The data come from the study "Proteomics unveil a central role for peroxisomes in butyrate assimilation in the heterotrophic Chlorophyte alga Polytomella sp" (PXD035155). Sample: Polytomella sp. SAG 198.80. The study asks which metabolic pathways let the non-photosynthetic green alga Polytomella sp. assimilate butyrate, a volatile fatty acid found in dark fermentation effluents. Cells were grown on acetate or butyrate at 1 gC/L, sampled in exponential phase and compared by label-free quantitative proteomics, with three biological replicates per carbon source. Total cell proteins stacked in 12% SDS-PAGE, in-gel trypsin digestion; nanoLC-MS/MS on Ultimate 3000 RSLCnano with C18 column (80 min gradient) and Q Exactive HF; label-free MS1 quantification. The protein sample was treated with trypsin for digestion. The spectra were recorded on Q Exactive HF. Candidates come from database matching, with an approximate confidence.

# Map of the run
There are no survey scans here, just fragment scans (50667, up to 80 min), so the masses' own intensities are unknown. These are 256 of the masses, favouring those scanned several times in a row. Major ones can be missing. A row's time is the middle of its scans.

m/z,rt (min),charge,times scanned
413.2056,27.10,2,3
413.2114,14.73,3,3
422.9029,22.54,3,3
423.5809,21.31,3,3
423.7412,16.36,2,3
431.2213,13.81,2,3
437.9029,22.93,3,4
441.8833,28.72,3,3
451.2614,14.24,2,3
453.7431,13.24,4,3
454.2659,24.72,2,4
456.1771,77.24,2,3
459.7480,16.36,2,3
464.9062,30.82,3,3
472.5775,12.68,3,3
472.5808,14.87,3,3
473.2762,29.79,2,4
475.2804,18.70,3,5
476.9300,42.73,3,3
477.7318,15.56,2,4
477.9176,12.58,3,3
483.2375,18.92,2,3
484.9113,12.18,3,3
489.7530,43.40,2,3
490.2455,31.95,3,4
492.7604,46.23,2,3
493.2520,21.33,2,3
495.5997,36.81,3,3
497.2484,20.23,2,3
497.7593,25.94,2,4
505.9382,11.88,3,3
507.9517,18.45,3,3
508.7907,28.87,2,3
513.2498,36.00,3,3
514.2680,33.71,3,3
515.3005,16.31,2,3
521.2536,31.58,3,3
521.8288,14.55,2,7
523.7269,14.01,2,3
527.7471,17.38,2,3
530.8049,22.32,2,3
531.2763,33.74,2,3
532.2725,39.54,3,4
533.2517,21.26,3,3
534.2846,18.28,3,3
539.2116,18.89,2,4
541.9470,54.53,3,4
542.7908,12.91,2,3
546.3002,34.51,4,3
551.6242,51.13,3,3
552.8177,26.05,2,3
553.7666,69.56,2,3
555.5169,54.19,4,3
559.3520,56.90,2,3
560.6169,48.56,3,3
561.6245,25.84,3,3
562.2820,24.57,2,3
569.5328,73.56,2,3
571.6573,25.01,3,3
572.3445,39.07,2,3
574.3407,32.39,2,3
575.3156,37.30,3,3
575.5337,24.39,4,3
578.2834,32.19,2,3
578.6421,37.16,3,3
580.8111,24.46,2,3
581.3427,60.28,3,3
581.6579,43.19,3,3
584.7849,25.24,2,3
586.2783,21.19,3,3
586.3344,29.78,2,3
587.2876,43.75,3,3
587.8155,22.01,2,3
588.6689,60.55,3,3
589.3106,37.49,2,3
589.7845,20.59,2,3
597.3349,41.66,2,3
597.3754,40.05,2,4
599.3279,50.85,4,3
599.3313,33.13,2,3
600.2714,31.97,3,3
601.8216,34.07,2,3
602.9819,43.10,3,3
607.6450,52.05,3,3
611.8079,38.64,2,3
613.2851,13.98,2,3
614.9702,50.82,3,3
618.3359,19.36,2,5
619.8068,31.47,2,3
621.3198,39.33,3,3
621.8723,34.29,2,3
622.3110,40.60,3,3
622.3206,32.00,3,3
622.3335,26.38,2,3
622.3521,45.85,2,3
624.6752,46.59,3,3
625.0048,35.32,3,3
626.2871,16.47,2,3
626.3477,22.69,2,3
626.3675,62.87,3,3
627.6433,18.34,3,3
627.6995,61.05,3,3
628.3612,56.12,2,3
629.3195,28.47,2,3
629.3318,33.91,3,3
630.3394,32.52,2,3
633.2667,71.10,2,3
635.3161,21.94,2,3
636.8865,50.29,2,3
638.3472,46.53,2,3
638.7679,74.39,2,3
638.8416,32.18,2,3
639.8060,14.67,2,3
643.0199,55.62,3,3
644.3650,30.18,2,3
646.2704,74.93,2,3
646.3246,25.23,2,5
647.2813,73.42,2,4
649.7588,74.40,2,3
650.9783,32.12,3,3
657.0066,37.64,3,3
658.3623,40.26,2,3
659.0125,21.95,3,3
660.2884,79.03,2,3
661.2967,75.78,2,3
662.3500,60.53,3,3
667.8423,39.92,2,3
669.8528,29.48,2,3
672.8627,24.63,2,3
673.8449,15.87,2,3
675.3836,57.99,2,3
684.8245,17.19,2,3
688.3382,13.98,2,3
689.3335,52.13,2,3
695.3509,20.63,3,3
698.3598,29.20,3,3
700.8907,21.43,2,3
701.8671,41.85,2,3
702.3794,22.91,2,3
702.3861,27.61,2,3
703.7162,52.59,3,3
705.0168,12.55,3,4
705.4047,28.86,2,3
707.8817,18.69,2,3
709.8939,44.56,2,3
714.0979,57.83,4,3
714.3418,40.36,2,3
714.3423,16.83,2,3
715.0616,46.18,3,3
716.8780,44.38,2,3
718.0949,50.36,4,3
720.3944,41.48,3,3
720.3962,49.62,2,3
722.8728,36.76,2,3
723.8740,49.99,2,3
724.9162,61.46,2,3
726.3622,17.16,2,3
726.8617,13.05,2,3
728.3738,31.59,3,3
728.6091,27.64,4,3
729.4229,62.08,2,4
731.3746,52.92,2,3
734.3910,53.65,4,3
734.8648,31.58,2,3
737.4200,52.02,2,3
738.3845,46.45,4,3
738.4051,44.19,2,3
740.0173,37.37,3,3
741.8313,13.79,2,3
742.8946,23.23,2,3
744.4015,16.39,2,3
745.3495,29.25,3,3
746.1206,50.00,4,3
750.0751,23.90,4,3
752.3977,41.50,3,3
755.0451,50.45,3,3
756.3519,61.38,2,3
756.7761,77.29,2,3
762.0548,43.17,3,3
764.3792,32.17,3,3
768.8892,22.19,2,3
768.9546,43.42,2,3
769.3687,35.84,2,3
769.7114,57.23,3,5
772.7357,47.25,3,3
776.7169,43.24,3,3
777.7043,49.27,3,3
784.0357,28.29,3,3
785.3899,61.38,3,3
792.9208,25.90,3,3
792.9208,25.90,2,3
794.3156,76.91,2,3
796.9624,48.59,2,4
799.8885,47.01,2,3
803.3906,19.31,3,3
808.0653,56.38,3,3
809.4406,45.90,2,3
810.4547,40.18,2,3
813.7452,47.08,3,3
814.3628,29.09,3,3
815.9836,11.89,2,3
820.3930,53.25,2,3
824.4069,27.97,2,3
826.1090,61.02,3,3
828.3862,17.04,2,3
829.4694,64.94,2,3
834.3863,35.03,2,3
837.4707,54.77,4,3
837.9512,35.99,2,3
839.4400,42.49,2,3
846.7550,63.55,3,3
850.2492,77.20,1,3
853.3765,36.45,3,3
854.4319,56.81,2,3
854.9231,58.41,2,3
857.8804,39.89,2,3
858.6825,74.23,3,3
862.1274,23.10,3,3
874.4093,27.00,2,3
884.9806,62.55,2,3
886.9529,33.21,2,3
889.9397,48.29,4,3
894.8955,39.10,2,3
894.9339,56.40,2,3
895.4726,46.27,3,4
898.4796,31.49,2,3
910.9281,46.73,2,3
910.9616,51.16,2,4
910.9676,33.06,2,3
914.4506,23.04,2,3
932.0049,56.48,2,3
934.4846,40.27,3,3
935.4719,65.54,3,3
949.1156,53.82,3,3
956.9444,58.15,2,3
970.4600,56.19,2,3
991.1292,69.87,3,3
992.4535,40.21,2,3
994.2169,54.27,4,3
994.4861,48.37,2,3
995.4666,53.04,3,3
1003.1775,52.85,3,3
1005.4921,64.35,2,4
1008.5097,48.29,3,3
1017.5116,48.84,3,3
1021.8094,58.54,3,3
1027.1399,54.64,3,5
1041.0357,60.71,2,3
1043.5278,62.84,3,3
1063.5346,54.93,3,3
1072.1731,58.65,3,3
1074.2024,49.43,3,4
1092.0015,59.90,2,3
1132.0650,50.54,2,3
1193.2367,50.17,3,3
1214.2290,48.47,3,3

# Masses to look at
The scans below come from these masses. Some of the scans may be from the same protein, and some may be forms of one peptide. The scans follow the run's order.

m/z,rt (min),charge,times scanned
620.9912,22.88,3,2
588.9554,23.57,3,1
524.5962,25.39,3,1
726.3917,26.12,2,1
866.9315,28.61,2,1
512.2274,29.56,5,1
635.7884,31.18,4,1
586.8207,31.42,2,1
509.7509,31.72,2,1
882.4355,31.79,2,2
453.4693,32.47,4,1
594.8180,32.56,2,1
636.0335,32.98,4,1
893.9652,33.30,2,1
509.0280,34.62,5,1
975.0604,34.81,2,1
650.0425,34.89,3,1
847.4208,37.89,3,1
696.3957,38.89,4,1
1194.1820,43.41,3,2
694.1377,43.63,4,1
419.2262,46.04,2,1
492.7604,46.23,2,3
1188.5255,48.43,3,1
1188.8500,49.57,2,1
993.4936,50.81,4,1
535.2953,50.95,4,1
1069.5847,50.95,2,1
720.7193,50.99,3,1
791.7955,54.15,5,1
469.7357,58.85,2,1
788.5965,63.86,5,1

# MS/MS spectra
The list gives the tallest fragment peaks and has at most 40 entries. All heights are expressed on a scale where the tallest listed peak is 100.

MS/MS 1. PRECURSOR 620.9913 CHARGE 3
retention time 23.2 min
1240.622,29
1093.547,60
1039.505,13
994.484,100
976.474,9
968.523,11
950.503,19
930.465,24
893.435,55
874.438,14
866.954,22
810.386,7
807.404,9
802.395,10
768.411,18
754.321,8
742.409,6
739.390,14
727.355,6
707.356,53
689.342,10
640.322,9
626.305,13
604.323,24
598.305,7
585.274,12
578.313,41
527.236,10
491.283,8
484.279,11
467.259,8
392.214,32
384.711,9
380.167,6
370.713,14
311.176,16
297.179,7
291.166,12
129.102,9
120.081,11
Fragment annotation: 291.166 y_3, 392.214 y_4, 491.283 y_5, 578.313 y_6, 707.356 y_7, 893.435 y_8, 994.484 y_9, 1093.547 y_10, 1240.622 y_11, 689.342 y_12++, 810.386 y_15++, 311.176 b_6++, 768.411 b_7, 384.711 b_7++, 968.523 b_9, 129.102 y_1-H2O, 976.474 y_9-H2O, 467.259 b_5-NH3, 604.323 b_6-NH3, 380.167 int GANH, 120.081 immonium F
Possible peptides:
1) KLGANHFVTWESVTSGK	99%
Protein: Enoyl reductase (ER) domain-containing protein (PPAR00522_LOCUS15430, A0A7S0VAU5, Polytomella parva)

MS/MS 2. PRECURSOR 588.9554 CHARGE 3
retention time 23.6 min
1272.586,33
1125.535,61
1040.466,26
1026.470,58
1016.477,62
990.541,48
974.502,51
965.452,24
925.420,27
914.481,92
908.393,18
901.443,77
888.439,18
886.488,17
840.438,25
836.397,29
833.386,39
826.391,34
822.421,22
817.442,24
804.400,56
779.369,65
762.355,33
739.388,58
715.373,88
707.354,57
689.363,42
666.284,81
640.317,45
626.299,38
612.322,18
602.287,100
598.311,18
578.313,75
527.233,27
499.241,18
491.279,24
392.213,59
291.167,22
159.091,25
Against scan 1, this peptide measures about 96.11 Da lighter. The peaks in common include scan 1's y_3, y_4, y_5, y_6 and y_7.
Fragment annotation: 291.167 y_3, 392.213 y_4, 491.279 y_5, 578.313 y_6, 707.354 y_7, 925.420 y_8, 1026.470 y_9, 1125.535 y_10, 1272.586 y_11, 762.355 y_13++, 826.391 y_15++, 640.317 b_6, 739.388 b_7, 840.438 b_8, 908.393 y_8-NH3, 822.421 b_8-H2O, 612.322 a_6, 159.091 immonium W
Possible peptides:
1) LGANHFVTW[Dioxidation]ESVTSGK	90%
Protein: Enoyl reductase (ER) domain-containing protein (PPAR00522_LOCUS15430, A0A7S0VAU5, Polytomella parva)

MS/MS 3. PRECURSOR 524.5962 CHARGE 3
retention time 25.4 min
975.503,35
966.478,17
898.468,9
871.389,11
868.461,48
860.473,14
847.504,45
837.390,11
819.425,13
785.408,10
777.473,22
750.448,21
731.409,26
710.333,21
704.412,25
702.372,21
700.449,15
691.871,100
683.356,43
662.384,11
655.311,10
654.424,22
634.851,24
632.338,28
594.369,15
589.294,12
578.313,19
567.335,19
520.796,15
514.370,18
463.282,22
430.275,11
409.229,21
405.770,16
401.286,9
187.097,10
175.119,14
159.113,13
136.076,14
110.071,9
Fragment annotation: 175.119 y_1, 401.286 y_3, 514.370 y_4, 700.449 y_5, 860.473 y_6, 975.503 y_7, 110.071 immonium H
Possible peptides:
1) HSDEKDC[Carbamidomethyl]WLIIR	90%
Protein: Cytochrome b5 heme-binding domain-containing protein (PPAR00522_LOCUS49, A0A7S0UNK8, Polytomella parva)

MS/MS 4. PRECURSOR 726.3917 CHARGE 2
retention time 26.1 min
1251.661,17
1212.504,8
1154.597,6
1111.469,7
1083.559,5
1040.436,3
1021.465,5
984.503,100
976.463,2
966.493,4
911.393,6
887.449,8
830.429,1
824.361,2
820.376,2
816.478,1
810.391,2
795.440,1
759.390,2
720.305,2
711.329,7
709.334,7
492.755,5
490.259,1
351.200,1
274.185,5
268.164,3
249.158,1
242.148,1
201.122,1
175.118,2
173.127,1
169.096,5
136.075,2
Fragment annotation: 175.118 y_1, 274.185 y_2, 759.390 y_6, 830.429 y_7, 887.449 y_8, 984.503 y_9, 492.755 y_9++, 1083.559 y_10, 1154.597 y_11, 1251.661 y_12, 201.122 b_2, 966.493 y_9-H2O, 351.200 b_4-H2O, 173.127 a_2, 169.096 int PA, 268.164 int VPA
Possible peptides:
1) TVPAVPGAQEIDVR	99%
Protein: Enoyl reductase (ER) domain-containing protein (PPAR00522_LOCUS15430, A0A7S0VAU5, Polytomella parva)

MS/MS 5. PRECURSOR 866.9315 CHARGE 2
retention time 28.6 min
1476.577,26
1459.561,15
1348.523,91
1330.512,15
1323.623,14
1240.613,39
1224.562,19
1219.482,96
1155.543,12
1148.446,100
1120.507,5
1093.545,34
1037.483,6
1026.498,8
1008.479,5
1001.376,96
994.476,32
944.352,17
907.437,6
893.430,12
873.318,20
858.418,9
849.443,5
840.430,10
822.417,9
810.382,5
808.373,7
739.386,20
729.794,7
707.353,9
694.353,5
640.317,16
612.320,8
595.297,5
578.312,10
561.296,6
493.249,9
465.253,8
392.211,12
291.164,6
Compared with scan 2, the neutral mass is about 32.00 Da lighter. Recurring here: scan 2's b_6, b_7, b_8, y_3, y_4, y_6 and y_7. Shifted by that mass, divided by the ion's charge: that scan's y_8 to 893.430, y_9 to 994.476, y_10 to 1093.545, y_11 to 1240.613, y_15++ to 810.382.
Fragment annotation: 291.164 y_3, 392.211 y_4, 578.312 y_6, 707.353 y_7, 893.430 y_8, 994.476 y_9, 1093.545 y_10, 1240.613 y_11, 810.382 y_15++, 493.249 b_5, 640.317 b_6, 739.386 b_7, 840.430 b_8, 1155.543 b_10, 822.417 b_8-H2O, 1224.562 b_11-H2O, 465.253 a_5, 612.320 a_6, 858.418 precursor-NH3++
Possible peptides:
1) LGANHFVTWESVTSGK	99%
Protein: Enoyl reductase (ER) domain-containing protein (PPAR00522_LOCUS15430, A0A7S0VAU5, Polytomella parva)

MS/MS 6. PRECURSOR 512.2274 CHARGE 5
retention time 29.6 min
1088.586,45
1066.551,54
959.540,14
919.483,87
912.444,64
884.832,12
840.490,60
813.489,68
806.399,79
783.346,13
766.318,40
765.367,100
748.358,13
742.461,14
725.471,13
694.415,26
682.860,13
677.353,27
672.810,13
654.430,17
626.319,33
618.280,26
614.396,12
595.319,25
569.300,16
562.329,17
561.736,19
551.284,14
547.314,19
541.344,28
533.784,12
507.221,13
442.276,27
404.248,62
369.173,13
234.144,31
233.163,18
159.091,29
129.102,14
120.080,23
Fragment annotation: 234.144 y_2, 404.248 y_4, 783.346 b_7, 561.736 b_10++, 618.280 b_11++, 507.221 b_13+++, 129.102 y_1-H2O, 766.318 b_7-NH3, 120.080 immonium F, 159.091 immonium W
Possible peptides:
1) VTHN[Deamidated]GLC[Carbamidomethyl]HSDLHM[Oxidation]AFDDWGISK	55%
2) VTHN[Deamidated]GLC[Carbamidomethyl]HSDLHMAFDDW[Oxidation]GISK	5%
Protein: Enoyl reductase (ER) domain-containing protein (PPAR00522_LOCUS15430, A0A7S0VAU5, Polytomella parva), if the peptide is right

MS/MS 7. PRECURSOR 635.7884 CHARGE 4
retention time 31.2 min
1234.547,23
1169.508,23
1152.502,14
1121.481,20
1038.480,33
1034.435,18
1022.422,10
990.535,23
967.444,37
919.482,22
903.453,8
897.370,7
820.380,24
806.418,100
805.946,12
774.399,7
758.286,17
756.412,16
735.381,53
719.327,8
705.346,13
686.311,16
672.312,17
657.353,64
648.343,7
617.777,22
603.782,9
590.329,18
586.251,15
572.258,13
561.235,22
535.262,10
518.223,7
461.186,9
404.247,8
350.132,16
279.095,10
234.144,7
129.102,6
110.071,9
Fragment annotation: 234.144 y_2, 404.247 y_4, 590.329 y_5, 705.346 y_6, 820.380 y_7, 967.444 y_8, 1038.480 y_9, 1169.508 y_10, 1121.481 b_10, 561.235 b_10++, 1234.547 b_11, 617.777 b_11++, 686.311 b_12++, 129.102 y_1-H2O, 1152.502 y_10-NH3, 110.071 immonium H
Possible peptides:
1) VTHNGLC[Carbamidomethyl]HSDLHMAFDDWGISK	90%
Protein: Enoyl reductase (ER) domain-containing protein (PPAR00522_LOCUS15430, A0A7S0VAU5, Polytomella parva)

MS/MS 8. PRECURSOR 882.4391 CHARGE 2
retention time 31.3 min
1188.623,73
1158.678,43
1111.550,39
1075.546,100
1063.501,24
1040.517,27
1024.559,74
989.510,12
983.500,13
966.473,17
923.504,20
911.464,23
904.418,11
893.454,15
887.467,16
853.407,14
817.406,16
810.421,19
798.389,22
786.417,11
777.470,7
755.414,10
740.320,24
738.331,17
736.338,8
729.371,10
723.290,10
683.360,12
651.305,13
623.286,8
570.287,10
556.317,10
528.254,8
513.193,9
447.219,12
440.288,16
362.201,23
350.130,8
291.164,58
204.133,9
Fragment annotation: 204.133 y_2, 291.164 y_3, 362.201 y_4, 513.193 y_5, 740.320 y_7, 853.407 y_8, 570.287 b_6, 683.360 b_7, 798.389 b_8, 1024.559 b_10, 723.290 y_7-NH3, 1063.501 y_10-H2O
Possible peptides:
1) TPAGDKLDLILNC[Trioxidation]ASGK	90%
Protein: Enoyl reductase (ER) domain-containing protein (PPAR00522_LOCUS15430, A0A7S0VAU5, Polytomella parva)

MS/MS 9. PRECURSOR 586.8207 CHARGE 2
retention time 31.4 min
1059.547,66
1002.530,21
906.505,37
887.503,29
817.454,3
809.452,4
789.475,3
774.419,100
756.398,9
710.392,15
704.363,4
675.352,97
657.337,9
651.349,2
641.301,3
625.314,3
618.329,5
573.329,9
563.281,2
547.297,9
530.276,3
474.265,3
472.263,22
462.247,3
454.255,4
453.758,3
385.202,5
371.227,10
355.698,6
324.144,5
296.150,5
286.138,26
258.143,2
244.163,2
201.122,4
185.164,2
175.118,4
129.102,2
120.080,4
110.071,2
Fragment annotation: 175.118 y_1, 547.297 y_4, 618.329 y_5, 675.352 y_6, 774.419 y_7, 887.503 y_8, 1002.530 y_9, 1059.547 y_10, 530.276 y_10++, 286.138 b_3, 472.263 y_3-H2O, 258.143 a_3, 385.202 int GDIV
Possible peptides:
1) IGDIVGAGW[Oxidation]IR	70%
Protein: Enoyl reductase (ER) domain-containing protein (PPAR00522_LOCUS15430, A0A7S0VAU5, Polytomella parva), if the peptide is right

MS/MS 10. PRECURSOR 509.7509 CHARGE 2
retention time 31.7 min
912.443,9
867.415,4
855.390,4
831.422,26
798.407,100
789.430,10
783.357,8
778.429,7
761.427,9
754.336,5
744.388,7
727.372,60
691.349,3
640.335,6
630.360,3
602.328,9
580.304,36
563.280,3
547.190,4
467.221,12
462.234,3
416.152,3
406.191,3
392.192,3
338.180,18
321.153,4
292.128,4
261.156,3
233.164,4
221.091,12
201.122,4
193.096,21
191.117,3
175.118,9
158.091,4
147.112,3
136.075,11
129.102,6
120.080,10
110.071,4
Fragment annotation: 175.118 y_1, 338.180 y_2, 467.221 y_3, 580.304 y_4, 727.372 y_5, 798.407 y_6, 221.091 b_2, 292.128 b_3, 158.091 y_1-NH3, 321.153 y_2-NH3, 563.280 y_4-NH3, 193.096 a_2, 233.164 int FL-CO, 261.156 int FL, 406.191 int LEY, 120.080 immonium F, 136.075 immonium Y
Possible peptides:
1) GYAFLEYR	99%
Protein: RRM domain-containing protein (PPAR00522_LOCUS697, A0A7S0UJ90, Polytomella parva)

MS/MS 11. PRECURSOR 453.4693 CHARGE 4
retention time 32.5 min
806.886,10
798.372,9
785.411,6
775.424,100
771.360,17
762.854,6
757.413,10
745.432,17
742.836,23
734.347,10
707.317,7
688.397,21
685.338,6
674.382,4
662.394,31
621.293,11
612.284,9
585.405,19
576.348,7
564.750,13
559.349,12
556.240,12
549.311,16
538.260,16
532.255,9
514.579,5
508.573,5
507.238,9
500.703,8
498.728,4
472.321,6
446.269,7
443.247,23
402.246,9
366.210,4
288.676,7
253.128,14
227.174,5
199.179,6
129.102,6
Fragment annotation: no ion series assigned
Possible peptides: unknown

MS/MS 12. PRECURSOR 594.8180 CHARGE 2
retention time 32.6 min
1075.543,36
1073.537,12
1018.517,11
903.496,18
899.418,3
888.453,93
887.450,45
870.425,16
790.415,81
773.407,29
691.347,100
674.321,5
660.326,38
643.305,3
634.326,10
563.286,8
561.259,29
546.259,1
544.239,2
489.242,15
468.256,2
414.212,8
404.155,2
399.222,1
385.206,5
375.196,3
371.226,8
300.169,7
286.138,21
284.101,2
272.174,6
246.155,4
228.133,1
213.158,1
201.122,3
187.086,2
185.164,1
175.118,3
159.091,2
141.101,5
Fragment annotation: 175.118 y_1, 563.286 y_4, 634.326 y_5, 691.347 y_6, 790.415 y_7, 903.496 y_8, 1018.517 y_9, 1075.543 y_10, 286.138 b_3, 399.222 b_4, 489.242 y_3-NH3, 546.259 y_4-NH3, 674.321 y_6-NH3, 371.226 a_4, 185.164 int IV-CO, 213.158 int IV, 228.133 int VGA, 385.206 int GDIV, 404.155 int GAGW[Dioxidation], 159.091 immonium W
Possible peptides:
1) IGDIVGAGW[Dioxidation]IR	85%
Protein: Enoyl reductase (ER) domain-containing protein (PPAR00522_LOCUS15430, A0A7S0VAU5, Polytomella parva)

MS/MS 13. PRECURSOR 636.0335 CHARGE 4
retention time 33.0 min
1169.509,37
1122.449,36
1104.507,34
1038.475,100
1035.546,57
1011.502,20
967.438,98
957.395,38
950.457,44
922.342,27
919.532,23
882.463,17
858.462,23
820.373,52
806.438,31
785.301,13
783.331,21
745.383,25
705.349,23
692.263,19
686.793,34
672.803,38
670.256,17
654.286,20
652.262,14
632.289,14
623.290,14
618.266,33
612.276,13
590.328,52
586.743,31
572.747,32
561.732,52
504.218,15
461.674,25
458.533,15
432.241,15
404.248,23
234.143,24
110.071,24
Compared with scan 7, the neutral mass is about 0.98 Da heavier. Recurring here: scan 7's y_2, y_4, y_5, y_6, y_7, y_8, y_9 and y_10. Shifted by that mass, divided by the ion's charge: that scan's b_10 to 1122.449, b_10++ to 561.732, b_11++ to 618.266, b_12++ to 686.793.
Fragment annotation: 234.143 y_2, 404.248 y_4, 590.328 y_5, 705.349 y_6, 820.373 y_7, 967.438 y_8, 1038.475 y_9, 1169.509 y_10, 783.331 b_7, 504.218 b_9++, 1122.449 b_10, 561.732 b_10++, 618.266 b_11++, 686.793 b_12++, 110.071 immonium H
Possible peptides:
1) VTHN[Deamidated]GLC[Carbamidomethyl]HSDLHMAFDDWGISK	90%
Protein: Enoyl reductase (ER) domain-containing protein (PPAR00522_LOCUS15430, A0A7S0VAU5, Polytomella parva)

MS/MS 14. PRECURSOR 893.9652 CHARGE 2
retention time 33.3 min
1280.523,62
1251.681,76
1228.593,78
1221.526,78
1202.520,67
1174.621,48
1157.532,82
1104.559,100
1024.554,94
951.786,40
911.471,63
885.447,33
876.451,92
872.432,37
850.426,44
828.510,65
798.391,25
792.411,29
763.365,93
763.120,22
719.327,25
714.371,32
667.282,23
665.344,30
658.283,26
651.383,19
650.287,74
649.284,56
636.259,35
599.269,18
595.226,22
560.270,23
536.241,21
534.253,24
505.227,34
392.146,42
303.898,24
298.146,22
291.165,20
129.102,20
Relative to scan 8, the neutral mass is about 23.05 Da heavier. Recurring here: that scan's b_8, b_10 and y_3. Shifted by that mass: scan 8's y_5 to 536.241, y_7 to 763.365, y_8 to 876.451.
Fragment annotation: 291.165 y_3, 536.241 y_5, 650.287 y_6, 763.365 y_7, 876.451 y_8, 1104.559 y_10, 798.391 b_8, 911.471 b_9, 1024.554 b_10, 1251.681 b_12, 129.102 y_1-H2O, 885.447 precursor-NH3++
Possible peptides:
1) TPAGDKLDLILNC[Propionamide]ASGK	75%
Protein: Enoyl reductase (ER) domain-containing protein (PPAR00522_LOCUS15430, A0A7S0VAU5, Polytomella parva), if the peptide is right

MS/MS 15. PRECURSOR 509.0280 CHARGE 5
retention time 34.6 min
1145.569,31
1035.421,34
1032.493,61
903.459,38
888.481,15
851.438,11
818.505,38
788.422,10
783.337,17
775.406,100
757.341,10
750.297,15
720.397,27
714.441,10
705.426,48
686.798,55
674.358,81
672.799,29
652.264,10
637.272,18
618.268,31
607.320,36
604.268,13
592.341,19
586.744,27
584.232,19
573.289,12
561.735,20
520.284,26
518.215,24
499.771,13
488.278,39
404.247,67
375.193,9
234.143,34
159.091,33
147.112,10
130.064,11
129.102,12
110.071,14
The same neutral mass as scan 13, in a different charge state, but 2 min later. Shared peaks include scan 13's b_7, b_10++, b_11++, b_12++, y_2 and y_4.
Fragment annotation: 147.112 y_1, 234.143 y_2, 404.247 y_4, 783.337 b_7, 561.735 b_10++, 618.268 b_11++, 686.798 b_12++, 129.102 y_1-H2O, 573.289 y_5-NH3, 110.071 immonium H, 159.091 immonium W
Possible peptides:
1) VTHN[Deamidated]GLC[Carbamidomethyl]HSDLHMAFDDWGISK	80%
Protein: Enoyl reductase (ER) domain-containing protein (PPAR00522_LOCUS15430, A0A7S0VAU5, Polytomella parva), if the peptide is right

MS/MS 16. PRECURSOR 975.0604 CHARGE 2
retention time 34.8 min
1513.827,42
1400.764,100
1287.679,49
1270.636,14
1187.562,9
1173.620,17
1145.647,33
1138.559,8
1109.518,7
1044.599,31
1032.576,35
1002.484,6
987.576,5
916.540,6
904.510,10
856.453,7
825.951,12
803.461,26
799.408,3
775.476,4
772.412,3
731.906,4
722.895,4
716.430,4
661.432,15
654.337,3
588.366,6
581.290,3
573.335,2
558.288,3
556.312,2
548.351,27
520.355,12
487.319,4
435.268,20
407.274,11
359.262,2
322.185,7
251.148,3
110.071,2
Fragment annotation: 359.262 y_3, 487.319 y_4, 588.366 y_5, 716.430 y_6, 803.461 y_7, 916.540 y_8, 987.576 y_9, 1044.599 y_10, 1287.679 y_12, 1400.764 y_13, 825.951 y_15++, 435.268 b_4, 548.351 b_5, 661.432 b_6, 775.476 b_7, 904.510 b_8, 1032.576 b_10, 1145.647 b_11, 573.335 b_11++, 722.895 b_14-NH3++, 407.274 a_4, 520.355 a_5, 251.148 int HL, 322.185 int LAH, 110.071 immonium H
Possible peptides:
1) LLAHLLNEGAISQTQLVK at M+1	99%
Protein: MI domain-containing protein (PPAR00522_LOCUS18303, A0A7S0VDS0, Polytomella parva)

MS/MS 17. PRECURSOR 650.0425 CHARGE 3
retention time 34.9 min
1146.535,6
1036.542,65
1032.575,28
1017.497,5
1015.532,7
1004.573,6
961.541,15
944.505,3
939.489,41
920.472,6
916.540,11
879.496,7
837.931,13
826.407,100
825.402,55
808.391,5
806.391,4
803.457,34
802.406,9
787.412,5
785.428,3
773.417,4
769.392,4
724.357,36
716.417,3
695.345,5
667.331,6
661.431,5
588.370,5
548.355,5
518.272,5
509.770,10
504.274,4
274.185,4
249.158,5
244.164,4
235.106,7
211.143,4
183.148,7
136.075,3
Fragment annotation: 244.164 y_4++, 588.370 y_5, 803.457 y_7, 916.540 y_8, 548.355 b_5, 661.431 b_6, 961.541 b_9, 1032.575 b_10, 944.505 b_9-NH3
Possible peptides:
1) LLAHLLNEGAISQTQLVK	90%
Protein: MI domain-containing protein (PPAR00522_LOCUS18303, A0A7S0VDS0, Polytomella parva)
Probable co-eluting peptide: DFPLTGYTEVR, 2+, precursor 649.32. Ions: 274.185 y_2, 504.274 y_4, 667.331 y_5, 724.357 y_6, 825.402 y_7

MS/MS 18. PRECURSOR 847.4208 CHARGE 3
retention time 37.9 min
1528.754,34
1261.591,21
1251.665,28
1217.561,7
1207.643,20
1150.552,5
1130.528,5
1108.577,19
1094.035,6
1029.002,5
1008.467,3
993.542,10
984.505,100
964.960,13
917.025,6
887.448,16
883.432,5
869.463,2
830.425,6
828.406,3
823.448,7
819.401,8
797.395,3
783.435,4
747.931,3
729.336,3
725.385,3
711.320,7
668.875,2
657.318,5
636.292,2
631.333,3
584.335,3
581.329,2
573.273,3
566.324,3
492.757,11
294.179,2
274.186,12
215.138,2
Fragment annotation: 274.186 y_2, 631.333 y_5, 830.425 y_7, 887.448 y_8, 984.505 y_9, 492.757 y_9++, 1251.665 y_12, 883.432 y_16++, 964.960 y_17++, 1029.002 y_18++, 828.406 y_22+++, 729.336 b_13++, 869.463 y_8-H2O, 636.292 b_11-H2O++
Possible peptides:
1) GSPLEKYEYTVPAVPGAQEIDVR, carrying a sodium ion in place of a proton (+21.982 Da) at an undetermined site	40%
Protein: Enoyl reductase (ER) domain-containing protein (PPAR00522_LOCUS15430, A0A7S0VAU5, Polytomella parva), if the peptide is right

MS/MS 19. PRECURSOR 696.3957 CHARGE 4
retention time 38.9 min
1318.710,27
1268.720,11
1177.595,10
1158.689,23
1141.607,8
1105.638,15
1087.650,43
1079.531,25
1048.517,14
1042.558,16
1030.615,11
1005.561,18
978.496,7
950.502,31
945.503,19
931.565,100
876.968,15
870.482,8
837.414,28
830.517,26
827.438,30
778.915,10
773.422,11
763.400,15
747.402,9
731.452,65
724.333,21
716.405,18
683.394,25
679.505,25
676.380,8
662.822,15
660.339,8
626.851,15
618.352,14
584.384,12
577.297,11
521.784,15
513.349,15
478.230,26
Fragment annotation: 513.349 y_4, 584.384 y_5, 731.452 y_6, 830.517 y_7, 931.565 y_8, 1087.650 y_10, 1158.689 y_11, 1318.710 y_12, 716.405 y_13++, 676.380 b_13++, 876.968 b_17++
Possible peptides:
1) VPPTLKPEHAAPLLC[Carbamidomethyl]AGVTVFAPLKR	90%
Protein: Enoyl reductase (ER) domain-containing protein (PPAR00522_LOCUS15430, A0A7S0VAU5, Polytomella parva)

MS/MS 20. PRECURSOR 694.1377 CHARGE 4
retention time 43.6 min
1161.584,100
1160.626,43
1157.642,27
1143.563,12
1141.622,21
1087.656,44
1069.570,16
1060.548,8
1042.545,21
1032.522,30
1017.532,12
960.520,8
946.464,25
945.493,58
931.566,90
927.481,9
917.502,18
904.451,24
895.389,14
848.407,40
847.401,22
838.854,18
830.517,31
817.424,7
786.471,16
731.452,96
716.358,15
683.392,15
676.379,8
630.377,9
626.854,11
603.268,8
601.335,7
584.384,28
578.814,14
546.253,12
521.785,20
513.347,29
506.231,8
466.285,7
Fragment annotation: 513.347 y_4, 584.384 y_5, 731.452 y_6, 830.517 y_7, 931.566 y_8, 466.285 y_8++, 1087.656 y_10, 1069.570 y_20++, 1141.622 b_11, 676.379 b_13++, 506.231 int PEHAA, 546.253 int PLLC[Trioxidation]A
Possible peptides:
1) VPPTLKPEHAAPLLC[Trioxidation]AGVTVFAPLKR	35%
Protein: Enoyl reductase (ER) domain-containing protein (PPAR00522_LOCUS15430, A0A7S0VAU5, Polytomella parva), if the peptide is right

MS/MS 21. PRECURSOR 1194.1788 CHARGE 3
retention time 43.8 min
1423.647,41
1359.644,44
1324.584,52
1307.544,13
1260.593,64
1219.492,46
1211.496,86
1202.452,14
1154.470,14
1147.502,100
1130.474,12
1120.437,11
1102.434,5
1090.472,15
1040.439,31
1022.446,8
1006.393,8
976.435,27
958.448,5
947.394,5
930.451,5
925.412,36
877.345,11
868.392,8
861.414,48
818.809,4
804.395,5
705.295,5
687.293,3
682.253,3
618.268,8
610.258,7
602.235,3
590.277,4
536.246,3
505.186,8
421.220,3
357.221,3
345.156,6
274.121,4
Fragment annotation: 421.220 y_3, 536.246 y_4, 868.392 y_7, 925.412 y_8, 1040.439 y_9, 1154.470 y_10, 1211.496 y_11, 1324.584 y_12, 1423.647 y_13, 274.121 b_2, 345.156 b_3, 505.186 b_4, 618.268 b_5, 705.295 b_6, 877.345 b_8, 1006.393 b_9, 1120.437 b_10, 1219.492 b_11, 357.221 y_3-CH4SO, 804.395 y_7-CH4SO, 861.414 y_8-CH4SO, 976.435 y_9-CH4SO, 1147.502 y_11-CH4SO, 1260.593 y_12-CH4SO, 1307.544 y_12-NH3, 687.293 b_6-H2O, 1102.434 b_10-H2O, 590.277 a_5
Possible peptides:
1) C[Carbamidomethyl]LAC[Carbamidomethyl]LSGDENVC[Carbamidomethyl]EAGYTGSIVLGNN[Deamidated]GGFQDVM[Oxidation]R	99%
Protein: Enoyl reductase (ER) domain-containing protein (PPAR00522_LOCUS15430, A0A7S0VAU5, Polytomella parva)

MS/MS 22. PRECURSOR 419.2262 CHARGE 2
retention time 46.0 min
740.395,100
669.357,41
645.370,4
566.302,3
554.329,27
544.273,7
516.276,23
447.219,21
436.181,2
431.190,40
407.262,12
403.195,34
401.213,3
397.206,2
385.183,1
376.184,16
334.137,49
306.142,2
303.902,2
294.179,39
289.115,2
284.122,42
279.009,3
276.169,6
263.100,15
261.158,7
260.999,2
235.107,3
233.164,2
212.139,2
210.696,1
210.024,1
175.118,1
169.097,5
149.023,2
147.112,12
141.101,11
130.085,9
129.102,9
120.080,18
Fragment annotation: 147.112 y_1, 294.179 y_2, 407.262 y_3, 554.329 y_4, 669.357 y_5, 740.395 y_6, 169.097 b_2, 284.122 b_3, 431.190 b_4, 544.273 b_5, 129.102 y_1-H2O, 130.085 y_1-NH3, 276.169 y_2-H2O, 141.101 a_2, 403.195 a_4, 516.276 a_5, 233.164 int FL-CO, 235.107 int DF-CO, 261.158 int FL, 263.100 int DF, 334.137 int ADF, 376.184 int DFL, 447.219 int ADFL, 120.080 immonium F
Possible peptides:
1) PADFLFK	99%
Protein: Enoyl reductase (ER) domain-containing protein (PPAR00522_LOCUS15430, A0A7S0VAU5, Polytomella parva)

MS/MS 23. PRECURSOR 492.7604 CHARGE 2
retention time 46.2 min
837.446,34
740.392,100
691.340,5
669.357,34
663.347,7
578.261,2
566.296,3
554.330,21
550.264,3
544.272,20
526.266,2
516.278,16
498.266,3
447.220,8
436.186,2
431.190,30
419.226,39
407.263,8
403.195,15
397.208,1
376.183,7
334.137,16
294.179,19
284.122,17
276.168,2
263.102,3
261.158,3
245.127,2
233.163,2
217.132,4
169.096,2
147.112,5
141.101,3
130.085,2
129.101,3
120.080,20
Relative to scan 22, this peptide measures about 147.07 Da heavier. Shared peaks include that scan's y_1, y_2, y_3, y_4, y_5 and y_6. Moved by the same mass: that scan's b_3 to 431.190 (b_4 here), b_4 to 578.261 (b_5 here), b_5 to 691.340 (b_6 here).
Fragment annotation: 147.112 y_1, 294.179 y_2, 407.263 y_3, 554.330 y_4, 669.357 y_5, 740.392 y_6, 837.446 y_7, 419.226 y_7++, 245.127 b_2, 431.190 b_4, 578.261 b_5, 691.340 b_6, 129.101 y_1-H2O, 130.085 y_1-NH3, 276.168 y_2-H2O, 217.132 a_2, 403.195 a_4, 550.264 a_5, 663.347 a_6, 141.101 int PA-CO, 169.096 int PA, 233.163 int FL-CO, 261.158 int FL, 263.102 int DF, 284.122 int PAD, 334.137 int ADF, 376.183 int DFL, 447.220 int ADFL, 544.272 int PADFL, 120.080 immonium F
Possible peptides:
1) FPADFLFK	99%
Protein: Enoyl reductase (ER) domain-containing protein (PPAR00522_LOCUS15430, A0A7S0VAU5, Polytomella parva)

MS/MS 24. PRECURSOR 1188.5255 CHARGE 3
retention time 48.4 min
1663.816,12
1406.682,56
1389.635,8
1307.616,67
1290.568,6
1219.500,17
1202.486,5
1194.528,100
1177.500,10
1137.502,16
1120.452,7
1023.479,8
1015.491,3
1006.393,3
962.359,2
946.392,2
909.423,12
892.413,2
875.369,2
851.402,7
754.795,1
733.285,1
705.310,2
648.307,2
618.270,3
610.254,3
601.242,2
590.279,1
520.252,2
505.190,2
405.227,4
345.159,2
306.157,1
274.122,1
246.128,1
Against scan 21, the neutral mass is about 16.96 Da lighter. Recurring here: that scan's b_2, b_3, b_4, b_5, b_6, b_9, b_10 and b_11. Moved by the same mass: scan 21's y_9 to 1023.479, y_10 to 1137.502, y_11 to 1194.528, y_12 to 1307.616, y_13 to 1406.682.
Fragment annotation: 306.157 y_2, 405.227 y_3, 520.252 y_4, 648.307 y_5, 909.423 y_8, 1023.479 y_9, 1137.502 y_10, 1194.528 y_11, 1307.616 y_12, 1406.682 y_13, 1663.816 y_16, 274.122 b_2, 345.159 b_3, 505.190 b_4, 618.270 b_5, 705.310 b_6, 1006.393 b_9, 1120.452 b_10, 1219.500 b_11, 892.413 y_8-NH3, 1177.500 y_11-NH3, 1290.568 y_12-NH3, 1389.635 y_13-NH3, 1202.486 b_11-NH3, 246.128 a_2, 590.279 a_5
Possible peptides:
1) C[Carbamidomethyl]LAC[Carbamidomethyl]LSGDENVC[Carbamidomethyl]EAGYTGSIVLGNNGGFQDVMR	99%
Protein: Enoyl reductase (ER) domain-containing protein (PPAR00522_LOCUS15430, A0A7S0VAU5, Polytomella parva)

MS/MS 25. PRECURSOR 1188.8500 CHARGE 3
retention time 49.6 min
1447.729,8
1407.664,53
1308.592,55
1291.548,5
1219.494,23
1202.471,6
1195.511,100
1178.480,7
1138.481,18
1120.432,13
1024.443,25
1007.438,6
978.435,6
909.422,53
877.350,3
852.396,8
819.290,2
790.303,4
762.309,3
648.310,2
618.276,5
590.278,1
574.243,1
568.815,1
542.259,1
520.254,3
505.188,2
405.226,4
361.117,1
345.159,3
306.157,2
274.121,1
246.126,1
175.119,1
Relative to scan 24, the neutral mass is about 0.97 Da heavier. The peaks in common include scan 24's b_5, b_10, b_11, y_2, y_3, y_4, y_5 and y_8. Shifted by that mass: that scan's y_9 to 1024.443, y_10 to 1138.481, y_11 to 1195.511, y_12 to 1308.592, y_13 to 1407.664.
Fragment annotation: 175.119 y_1, 306.157 y_2, 405.226 y_3, 520.254 y_4, 648.310 y_5, 852.396 y_7, 909.422 y_8, 1024.443 y_9, 1138.481 y_10, 1195.511 y_11, 1308.592 y_12, 1407.664 y_13, 274.121 b_2, 345.159 b_3, 505.188 b_4, 618.276 b_5, 877.350 b_8, 1120.432 b_10, 1219.494 b_11, 1178.480 y_11-NH3, 1202.471 b_11-NH3, 246.126 a_2, 590.278 a_5, 361.117 int C[Carbamidomethyl]EA
Possible peptides:
1) C[Carbamidomethyl]LAC[Carbamidomethyl]LSGDENVC[Carbamidomethyl]EAGYTGSIVLGNN[Deamidated]GGFQDVMR	99%
Protein: Enoyl reductase (ER) domain-containing protein (PPAR00522_LOCUS15430, A0A7S0VAU5, Polytomella parva)

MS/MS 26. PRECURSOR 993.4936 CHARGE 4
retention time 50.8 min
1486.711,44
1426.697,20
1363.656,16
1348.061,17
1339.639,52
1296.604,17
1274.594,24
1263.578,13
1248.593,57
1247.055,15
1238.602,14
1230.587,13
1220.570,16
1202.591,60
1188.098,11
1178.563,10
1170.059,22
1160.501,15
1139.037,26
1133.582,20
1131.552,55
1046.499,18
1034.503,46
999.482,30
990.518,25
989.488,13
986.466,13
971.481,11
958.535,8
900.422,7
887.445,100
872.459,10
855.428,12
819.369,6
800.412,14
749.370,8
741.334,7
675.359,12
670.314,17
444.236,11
Fragment annotation: 675.359 y_6, 887.445 y_8, 1034.503 y_9, 1133.582 y_10, 1248.593 y_11, 1170.059 b_23++, 1230.587 y_11-H2O, 990.518 b_11-H2O, 1296.604 b_26-H2O++
Possible peptides:
1) VAIM[Oxidation]GVGGLGHLAIQFAHAM[Oxidation]GC[Carbamidomethyl]DVTAIDVFPDKEAEAK	60%
Protein: Enoyl reductase (ER) domain-containing protein (PPAR00522_LOCUS15430, A0A7S0VAU5, Polytomella parva), if the peptide is right

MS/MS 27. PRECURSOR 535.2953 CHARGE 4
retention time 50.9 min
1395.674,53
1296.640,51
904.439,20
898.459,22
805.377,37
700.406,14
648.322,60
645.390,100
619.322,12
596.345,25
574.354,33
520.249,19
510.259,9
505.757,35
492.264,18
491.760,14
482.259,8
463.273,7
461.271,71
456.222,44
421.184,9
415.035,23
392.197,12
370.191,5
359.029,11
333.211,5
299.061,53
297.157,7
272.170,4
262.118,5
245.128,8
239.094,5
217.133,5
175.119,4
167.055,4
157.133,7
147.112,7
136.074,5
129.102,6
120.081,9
Fragment annotation: 147.112 y_1, 333.211 y_3, 461.271 y_5, 574.354 y_6, 645.390 y_7, 245.128 b_2, 392.197 b_3, 456.222 b_8++, 505.757 b_9++, 648.322 b_12++, 129.102 y_1-H2O, 217.133 a_2, 421.184 int PGHE, 520.249 int PGHEV, 619.322 int PGHEVV, 120.081 immonium F
Possible peptides:
1) FPFVPGHEVVGEVVAIGASVK	99%
Protein: Enoyl reductase (ER) domain-containing protein (PPAR00522_LOCUS15430, A0A7S0VAU5, Polytomella parva)

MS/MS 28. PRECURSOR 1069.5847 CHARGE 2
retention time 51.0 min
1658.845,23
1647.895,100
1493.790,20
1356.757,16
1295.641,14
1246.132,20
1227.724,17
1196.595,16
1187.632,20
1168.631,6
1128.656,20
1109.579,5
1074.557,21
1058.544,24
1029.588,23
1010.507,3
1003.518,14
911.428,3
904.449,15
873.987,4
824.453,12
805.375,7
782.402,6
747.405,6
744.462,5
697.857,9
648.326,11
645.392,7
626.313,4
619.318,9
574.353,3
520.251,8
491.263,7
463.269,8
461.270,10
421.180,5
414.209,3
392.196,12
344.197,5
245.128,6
The same neutral mass as scan 27, at another charge and at about the same time. The peaks in common include scan 27's b_2, b_3, b_12++, y_5, y_6 and y_7.
Fragment annotation: 461.270 y_5, 574.353 y_6, 645.392 y_7, 744.462 y_8, 1029.588 y_11, 1128.656 y_12, 1227.724 y_13, 1356.757 y_14, 1647.895 y_17, 824.453 y_17++, 873.987 y_18++, 245.128 b_2, 392.196 b_3, 491.263 b_4, 782.402 b_7, 911.428 b_8, 1010.507 b_9, 1109.579 b_10, 1295.641 b_12, 648.326 b_12++, 697.857 b_13++, 1493.790 b_14, 463.269 a_4, 344.197 int PFV, 421.180 int PGHE, 520.251 int PGHEV, 619.318 int PGHEVV
Possible peptides:
1) FPFVPGHEVVGEVVAIGASVK	99%
Protein: Enoyl reductase (ER) domain-containing protein (PPAR00522_LOCUS15430, A0A7S0VAU5, Polytomella parva)

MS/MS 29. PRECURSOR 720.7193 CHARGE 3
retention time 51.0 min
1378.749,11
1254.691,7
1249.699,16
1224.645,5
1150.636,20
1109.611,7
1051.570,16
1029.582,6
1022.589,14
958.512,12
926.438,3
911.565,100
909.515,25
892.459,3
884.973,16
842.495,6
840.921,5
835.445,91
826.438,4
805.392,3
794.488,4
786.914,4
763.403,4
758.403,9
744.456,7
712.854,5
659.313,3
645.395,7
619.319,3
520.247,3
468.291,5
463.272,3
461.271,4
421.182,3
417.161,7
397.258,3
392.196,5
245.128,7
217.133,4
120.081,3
Compared with scan 28, the neutral mass is about 21.98 Da heavier. Recurring here: that scan's b_2, b_3, y_5, y_7 and y_8. Shifted by that mass, divided by the ion's charge: scan 28's b_12++ to 659.313, y_11 to 1051.570, y_12 to 1150.636, y_13 to 1249.699, y_14 to 1378.749.
Fragment annotation: 461.271 y_5, 645.395 y_7, 744.456 y_8, 1051.570 y_11, 1150.636 y_12, 1249.699 y_13, 1378.749 y_14, 758.403 y_15++, 786.914 y_16++, 835.445 y_17++, 884.973 y_18++, 958.512 y_19++, 245.128 b_2, 392.196 b_3, 659.313 b_12++, 826.438 y_17-H2O++, 217.133 a_2, 421.182 int PGHE, 520.247 int PGHEV, 619.319 int PGHEVV, 120.081 immonium F
Possible peptides:
1) FPFVPGHEVVGEVVAIGASVK plus a sodium ion in place of a proton (+21.982 Da), site not determined	90%
Protein: Enoyl reductase (ER) domain-containing protein (PPAR00522_LOCUS15430, A0A7S0VAU5, Polytomella parva)

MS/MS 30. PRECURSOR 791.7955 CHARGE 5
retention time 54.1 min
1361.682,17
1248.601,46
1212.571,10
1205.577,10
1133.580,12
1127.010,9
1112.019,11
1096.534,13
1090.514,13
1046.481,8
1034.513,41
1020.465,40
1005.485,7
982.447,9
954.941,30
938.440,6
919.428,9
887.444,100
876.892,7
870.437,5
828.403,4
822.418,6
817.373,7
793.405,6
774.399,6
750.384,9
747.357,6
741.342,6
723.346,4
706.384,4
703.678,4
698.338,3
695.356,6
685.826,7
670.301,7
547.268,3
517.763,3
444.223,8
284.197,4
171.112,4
Fragment annotation: 547.268 y_5, 887.444 y_8, 444.223 y_8++, 1034.513 y_9, 517.763 y_9++, 1133.580 y_10, 1248.601 y_11, 1361.682 y_12, 171.112 b_2, 284.197 b_3, 670.301 int PDKEAE
Possible peptides:
1) VAIM[Oxidation]GVGGLGHLAIQFAHAMGC[Carbamidomethyl]DVTAIDVFPDKEAEAK	30%
2) VAIMGVGGLGHLAIQFAHAM[Oxidation]GC[Carbamidomethyl]DVTAIDVFPDKEAEAK	25%
Protein: Enoyl reductase (ER) domain-containing protein (PPAR00522_LOCUS15430, A0A7S0VAU5, Polytomella parva), if the peptide is right

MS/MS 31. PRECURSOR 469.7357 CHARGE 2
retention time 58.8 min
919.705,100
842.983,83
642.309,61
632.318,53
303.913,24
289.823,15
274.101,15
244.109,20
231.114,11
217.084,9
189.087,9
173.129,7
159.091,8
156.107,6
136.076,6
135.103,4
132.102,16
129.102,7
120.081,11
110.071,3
Fragment annotation: 132.102 y_1, 217.084 b_2, 274.101 b_3, 189.087 a_2, 120.081 immonium F, 159.091 immonium W
Possible peptides:
1) SEGWFTVL	55%
Protein: MI domain-containing protein (PPAR00522_LOCUS18303, A0A7S0VDS0, Polytomella parva), if the peptide is right

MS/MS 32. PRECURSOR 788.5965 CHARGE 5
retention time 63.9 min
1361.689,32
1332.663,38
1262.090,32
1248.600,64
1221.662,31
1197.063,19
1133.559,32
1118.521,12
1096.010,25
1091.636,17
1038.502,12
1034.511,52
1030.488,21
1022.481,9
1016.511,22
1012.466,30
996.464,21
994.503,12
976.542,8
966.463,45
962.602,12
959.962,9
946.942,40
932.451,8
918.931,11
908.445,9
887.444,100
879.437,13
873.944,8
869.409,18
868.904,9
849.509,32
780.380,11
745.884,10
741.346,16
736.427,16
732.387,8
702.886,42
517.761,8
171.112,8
Fragment annotation: 887.444 y_8, 1034.511 y_9, 517.761 y_9++, 1248.600 y_11, 1361.689 y_12, 171.112 b_2
Possible peptides:
1) VAIMGVGGLGHLAIQFAHAMGC[Carbamidomethyl]DVTAIDVFPDKEAEAK	60%
Protein: Enoyl reductase (ER) domain-containing protein (PPAR00522_LOCUS15430, A0A7S0VAU5, Polytomella parva), if the peptide is right

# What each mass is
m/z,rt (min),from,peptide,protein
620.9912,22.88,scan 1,KLGANHFVTWESVTSGK,Enoyl reductase (ER) domain-containing protein (A0A7S0VAU5)
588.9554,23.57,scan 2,LGANHFVTW[Dioxidation]ESVTSGK,Enoyl reductase (ER) domain-containing protein (A0A7S0VAU5)
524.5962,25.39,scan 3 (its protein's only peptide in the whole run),HSDEKDC[Carbamidomethyl]WLIIR,Cytochrome b5 heme-binding domain-containing protein (A0A7S0UNK8) (rests on one peptide)
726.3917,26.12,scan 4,TVPAVPGAQEIDVR,Enoyl reductase (ER) domain-containing protein (A0A7S0VAU5)
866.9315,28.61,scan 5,LGANHFVTWESVTSGK,Enoyl reductase (ER) domain-containing protein (A0A7S0VAU5)
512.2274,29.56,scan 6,VTHN[Deamidated]GLC[Carbamidomethyl]HSDLHM[Oxidation]AFDDWGISK (uncertain),"Enoyl reductase (ER) domain-containing protein (A0A7S0VAU5), if the peptide is right"
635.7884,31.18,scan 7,VTHNGLC[Carbamidomethyl]HSDLHMAFDDWGISK,Enoyl reductase (ER) domain-containing protein (A0A7S0VAU5)
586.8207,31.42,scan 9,IGDIVGAGW[Oxidation]IR (uncertain),"Enoyl reductase (ER) domain-containing protein (A0A7S0VAU5), if the peptide is right"
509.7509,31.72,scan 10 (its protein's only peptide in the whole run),GYAFLEYR,RRM domain-containing protein (A0A7S0UJ90) (rests on one peptide)
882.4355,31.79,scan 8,TPAGDKLDLILNC[Trioxidation]ASGK,Enoyl reductase (ER) domain-containing protein (A0A7S0VAU5)
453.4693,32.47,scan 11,unlabelled,-
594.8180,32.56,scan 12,IGDIVGAGW[Dioxidation]IR,Enoyl reductase (ER) domain-containing protein (A0A7S0VAU5)
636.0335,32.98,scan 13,VTHN[Deamidated]GLC[Carbamidomethyl]HSDLHMAFDDWGISK,Enoyl reductase (ER) domain-containing protein (A0A7S0VAU5)
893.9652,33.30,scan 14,TPAGDKLDLILNC[Propionamide]ASGK (uncertain),"Enoyl reductase (ER) domain-containing protein (A0A7S0VAU5), if the peptide is right"
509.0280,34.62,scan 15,VTHN[Deamidated]GLC[Carbamidomethyl]HSDLHMAFDDWGISK (uncertain),"Enoyl reductase (ER) domain-containing protein (A0A7S0VAU5), if the peptide is right"
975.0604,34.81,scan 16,LLAHLLNEGAISQTQLVK at M+1,MI domain-containing protein (A0A7S0VDS0)
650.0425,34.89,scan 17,LLAHLLNEGAISQTQLVK,MI domain-containing protein (A0A7S0VDS0)
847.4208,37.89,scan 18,GSPLEKYEYTVPAVPGAQEIDVR + a sodium ion in place of a proton (+21.982 Da) (site open) (only a guess),"Enoyl reductase (ER) domain-containing protein (A0A7S0VAU5), if the peptide is right"
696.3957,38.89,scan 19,VPPTLKPEHAAPLLC[Carbamidomethyl]AGVTVFAPLKR,Enoyl reductase (ER) domain-containing protein (A0A7S0VAU5)
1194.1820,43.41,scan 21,C[Carbamidomethyl]LAC[Carbamidomethyl]LSGDENVC[Carbamidomethyl]EAGYTGSIVLGNN[Deamidated]GGFQDVM[Oxidation]R,Enoyl reductase (ER) domain-containing protein (A0A7S0VAU5)
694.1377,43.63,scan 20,VPPTLKPEHAAPLLC[Trioxidation]AGVTVFAPLKR (only a guess),"Enoyl reductase (ER) domain-containing protein (A0A7S0VAU5), if the peptide is right"
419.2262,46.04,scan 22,PADFLFK,Enoyl reductase (ER) domain-containing protein (A0A7S0VAU5)
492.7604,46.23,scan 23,FPADFLFK,Enoyl reductase (ER) domain-containing protein (A0A7S0VAU5)
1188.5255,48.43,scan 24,C[Carbamidomethyl]LAC[Carbamidomethyl]LSGDENVC[Carbamidomethyl]EAGYTGSIVLGNNGGFQDVMR,Enoyl reductase (ER) domain-containing protein (A0A7S0VAU5)
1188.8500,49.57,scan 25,C[Carbamidomethyl]LAC[Carbamidomethyl]LSGDENVC[Carbamidomethyl]EAGYTGSIVLGNN[Deamidated]GGFQDVMR,Enoyl reductase (ER) domain-containing protein (A0A7S0VAU5)
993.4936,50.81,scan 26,VAIM[Oxidation]GVGGLGHLAIQFAHAM[Oxidation]GC[Carbamidomethyl]DVTAIDVFPDKEAEAK (uncertain),"Enoyl reductase (ER) domain-containing protein (A0A7S0VAU5), if the peptide is right"
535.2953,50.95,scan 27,FPFVPGHEVVGEVVAIGASVK,Enoyl reductase (ER) domain-containing protein (A0A7S0VAU5)
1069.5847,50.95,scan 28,FPFVPGHEVVGEVVAIGASVK,Enoyl reductase (ER) domain-containing protein (A0A7S0VAU5)
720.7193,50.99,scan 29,FPFVPGHEVVGEVVAIGASVK with a sodium ion in place of a proton (+21.982 Da); the site is not settled,Enoyl reductase (ER) domain-containing protein (A0A7S0VAU5)
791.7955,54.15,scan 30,VAIM[Oxidation]GVGGLGHLAIQFAHAMGC[Carbamidomethyl]DVTAIDVFPDKEAEAK (only a guess),"Enoyl reductase (ER) domain-containing protein (A0A7S0VAU5), if the peptide is right"
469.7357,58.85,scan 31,SEGWFTVL (uncertain),"MI domain-containing protein (A0A7S0VDS0), if the peptide is right"
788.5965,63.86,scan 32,VAIMGVGGLGHLAIQFAHAMGC[Carbamidomethyl]DVTAIDVFPDKEAEAK (uncertain),"Enoyl reductase (ER) domain-containing protein (A0A7S0VAU5), if the peptide is right"

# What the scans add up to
- Scans 1, 2, 4, 5, 7, 8, 12, 13, 19, 21, 22, 23, 24, 25, 27, 28 and 29: 11 peptides of Enoyl reductase (ER) domain-containing protein (PPAR00522_LOCUS15430, A0A7S0VAU5, Polytomella parva). These scans cover residues 101-157, 161-171, 177-243 and 290-323 of its 425 residues. Scans 6, 9, 14, 15, 18, 20, 26, 30 and 32 may belong here too.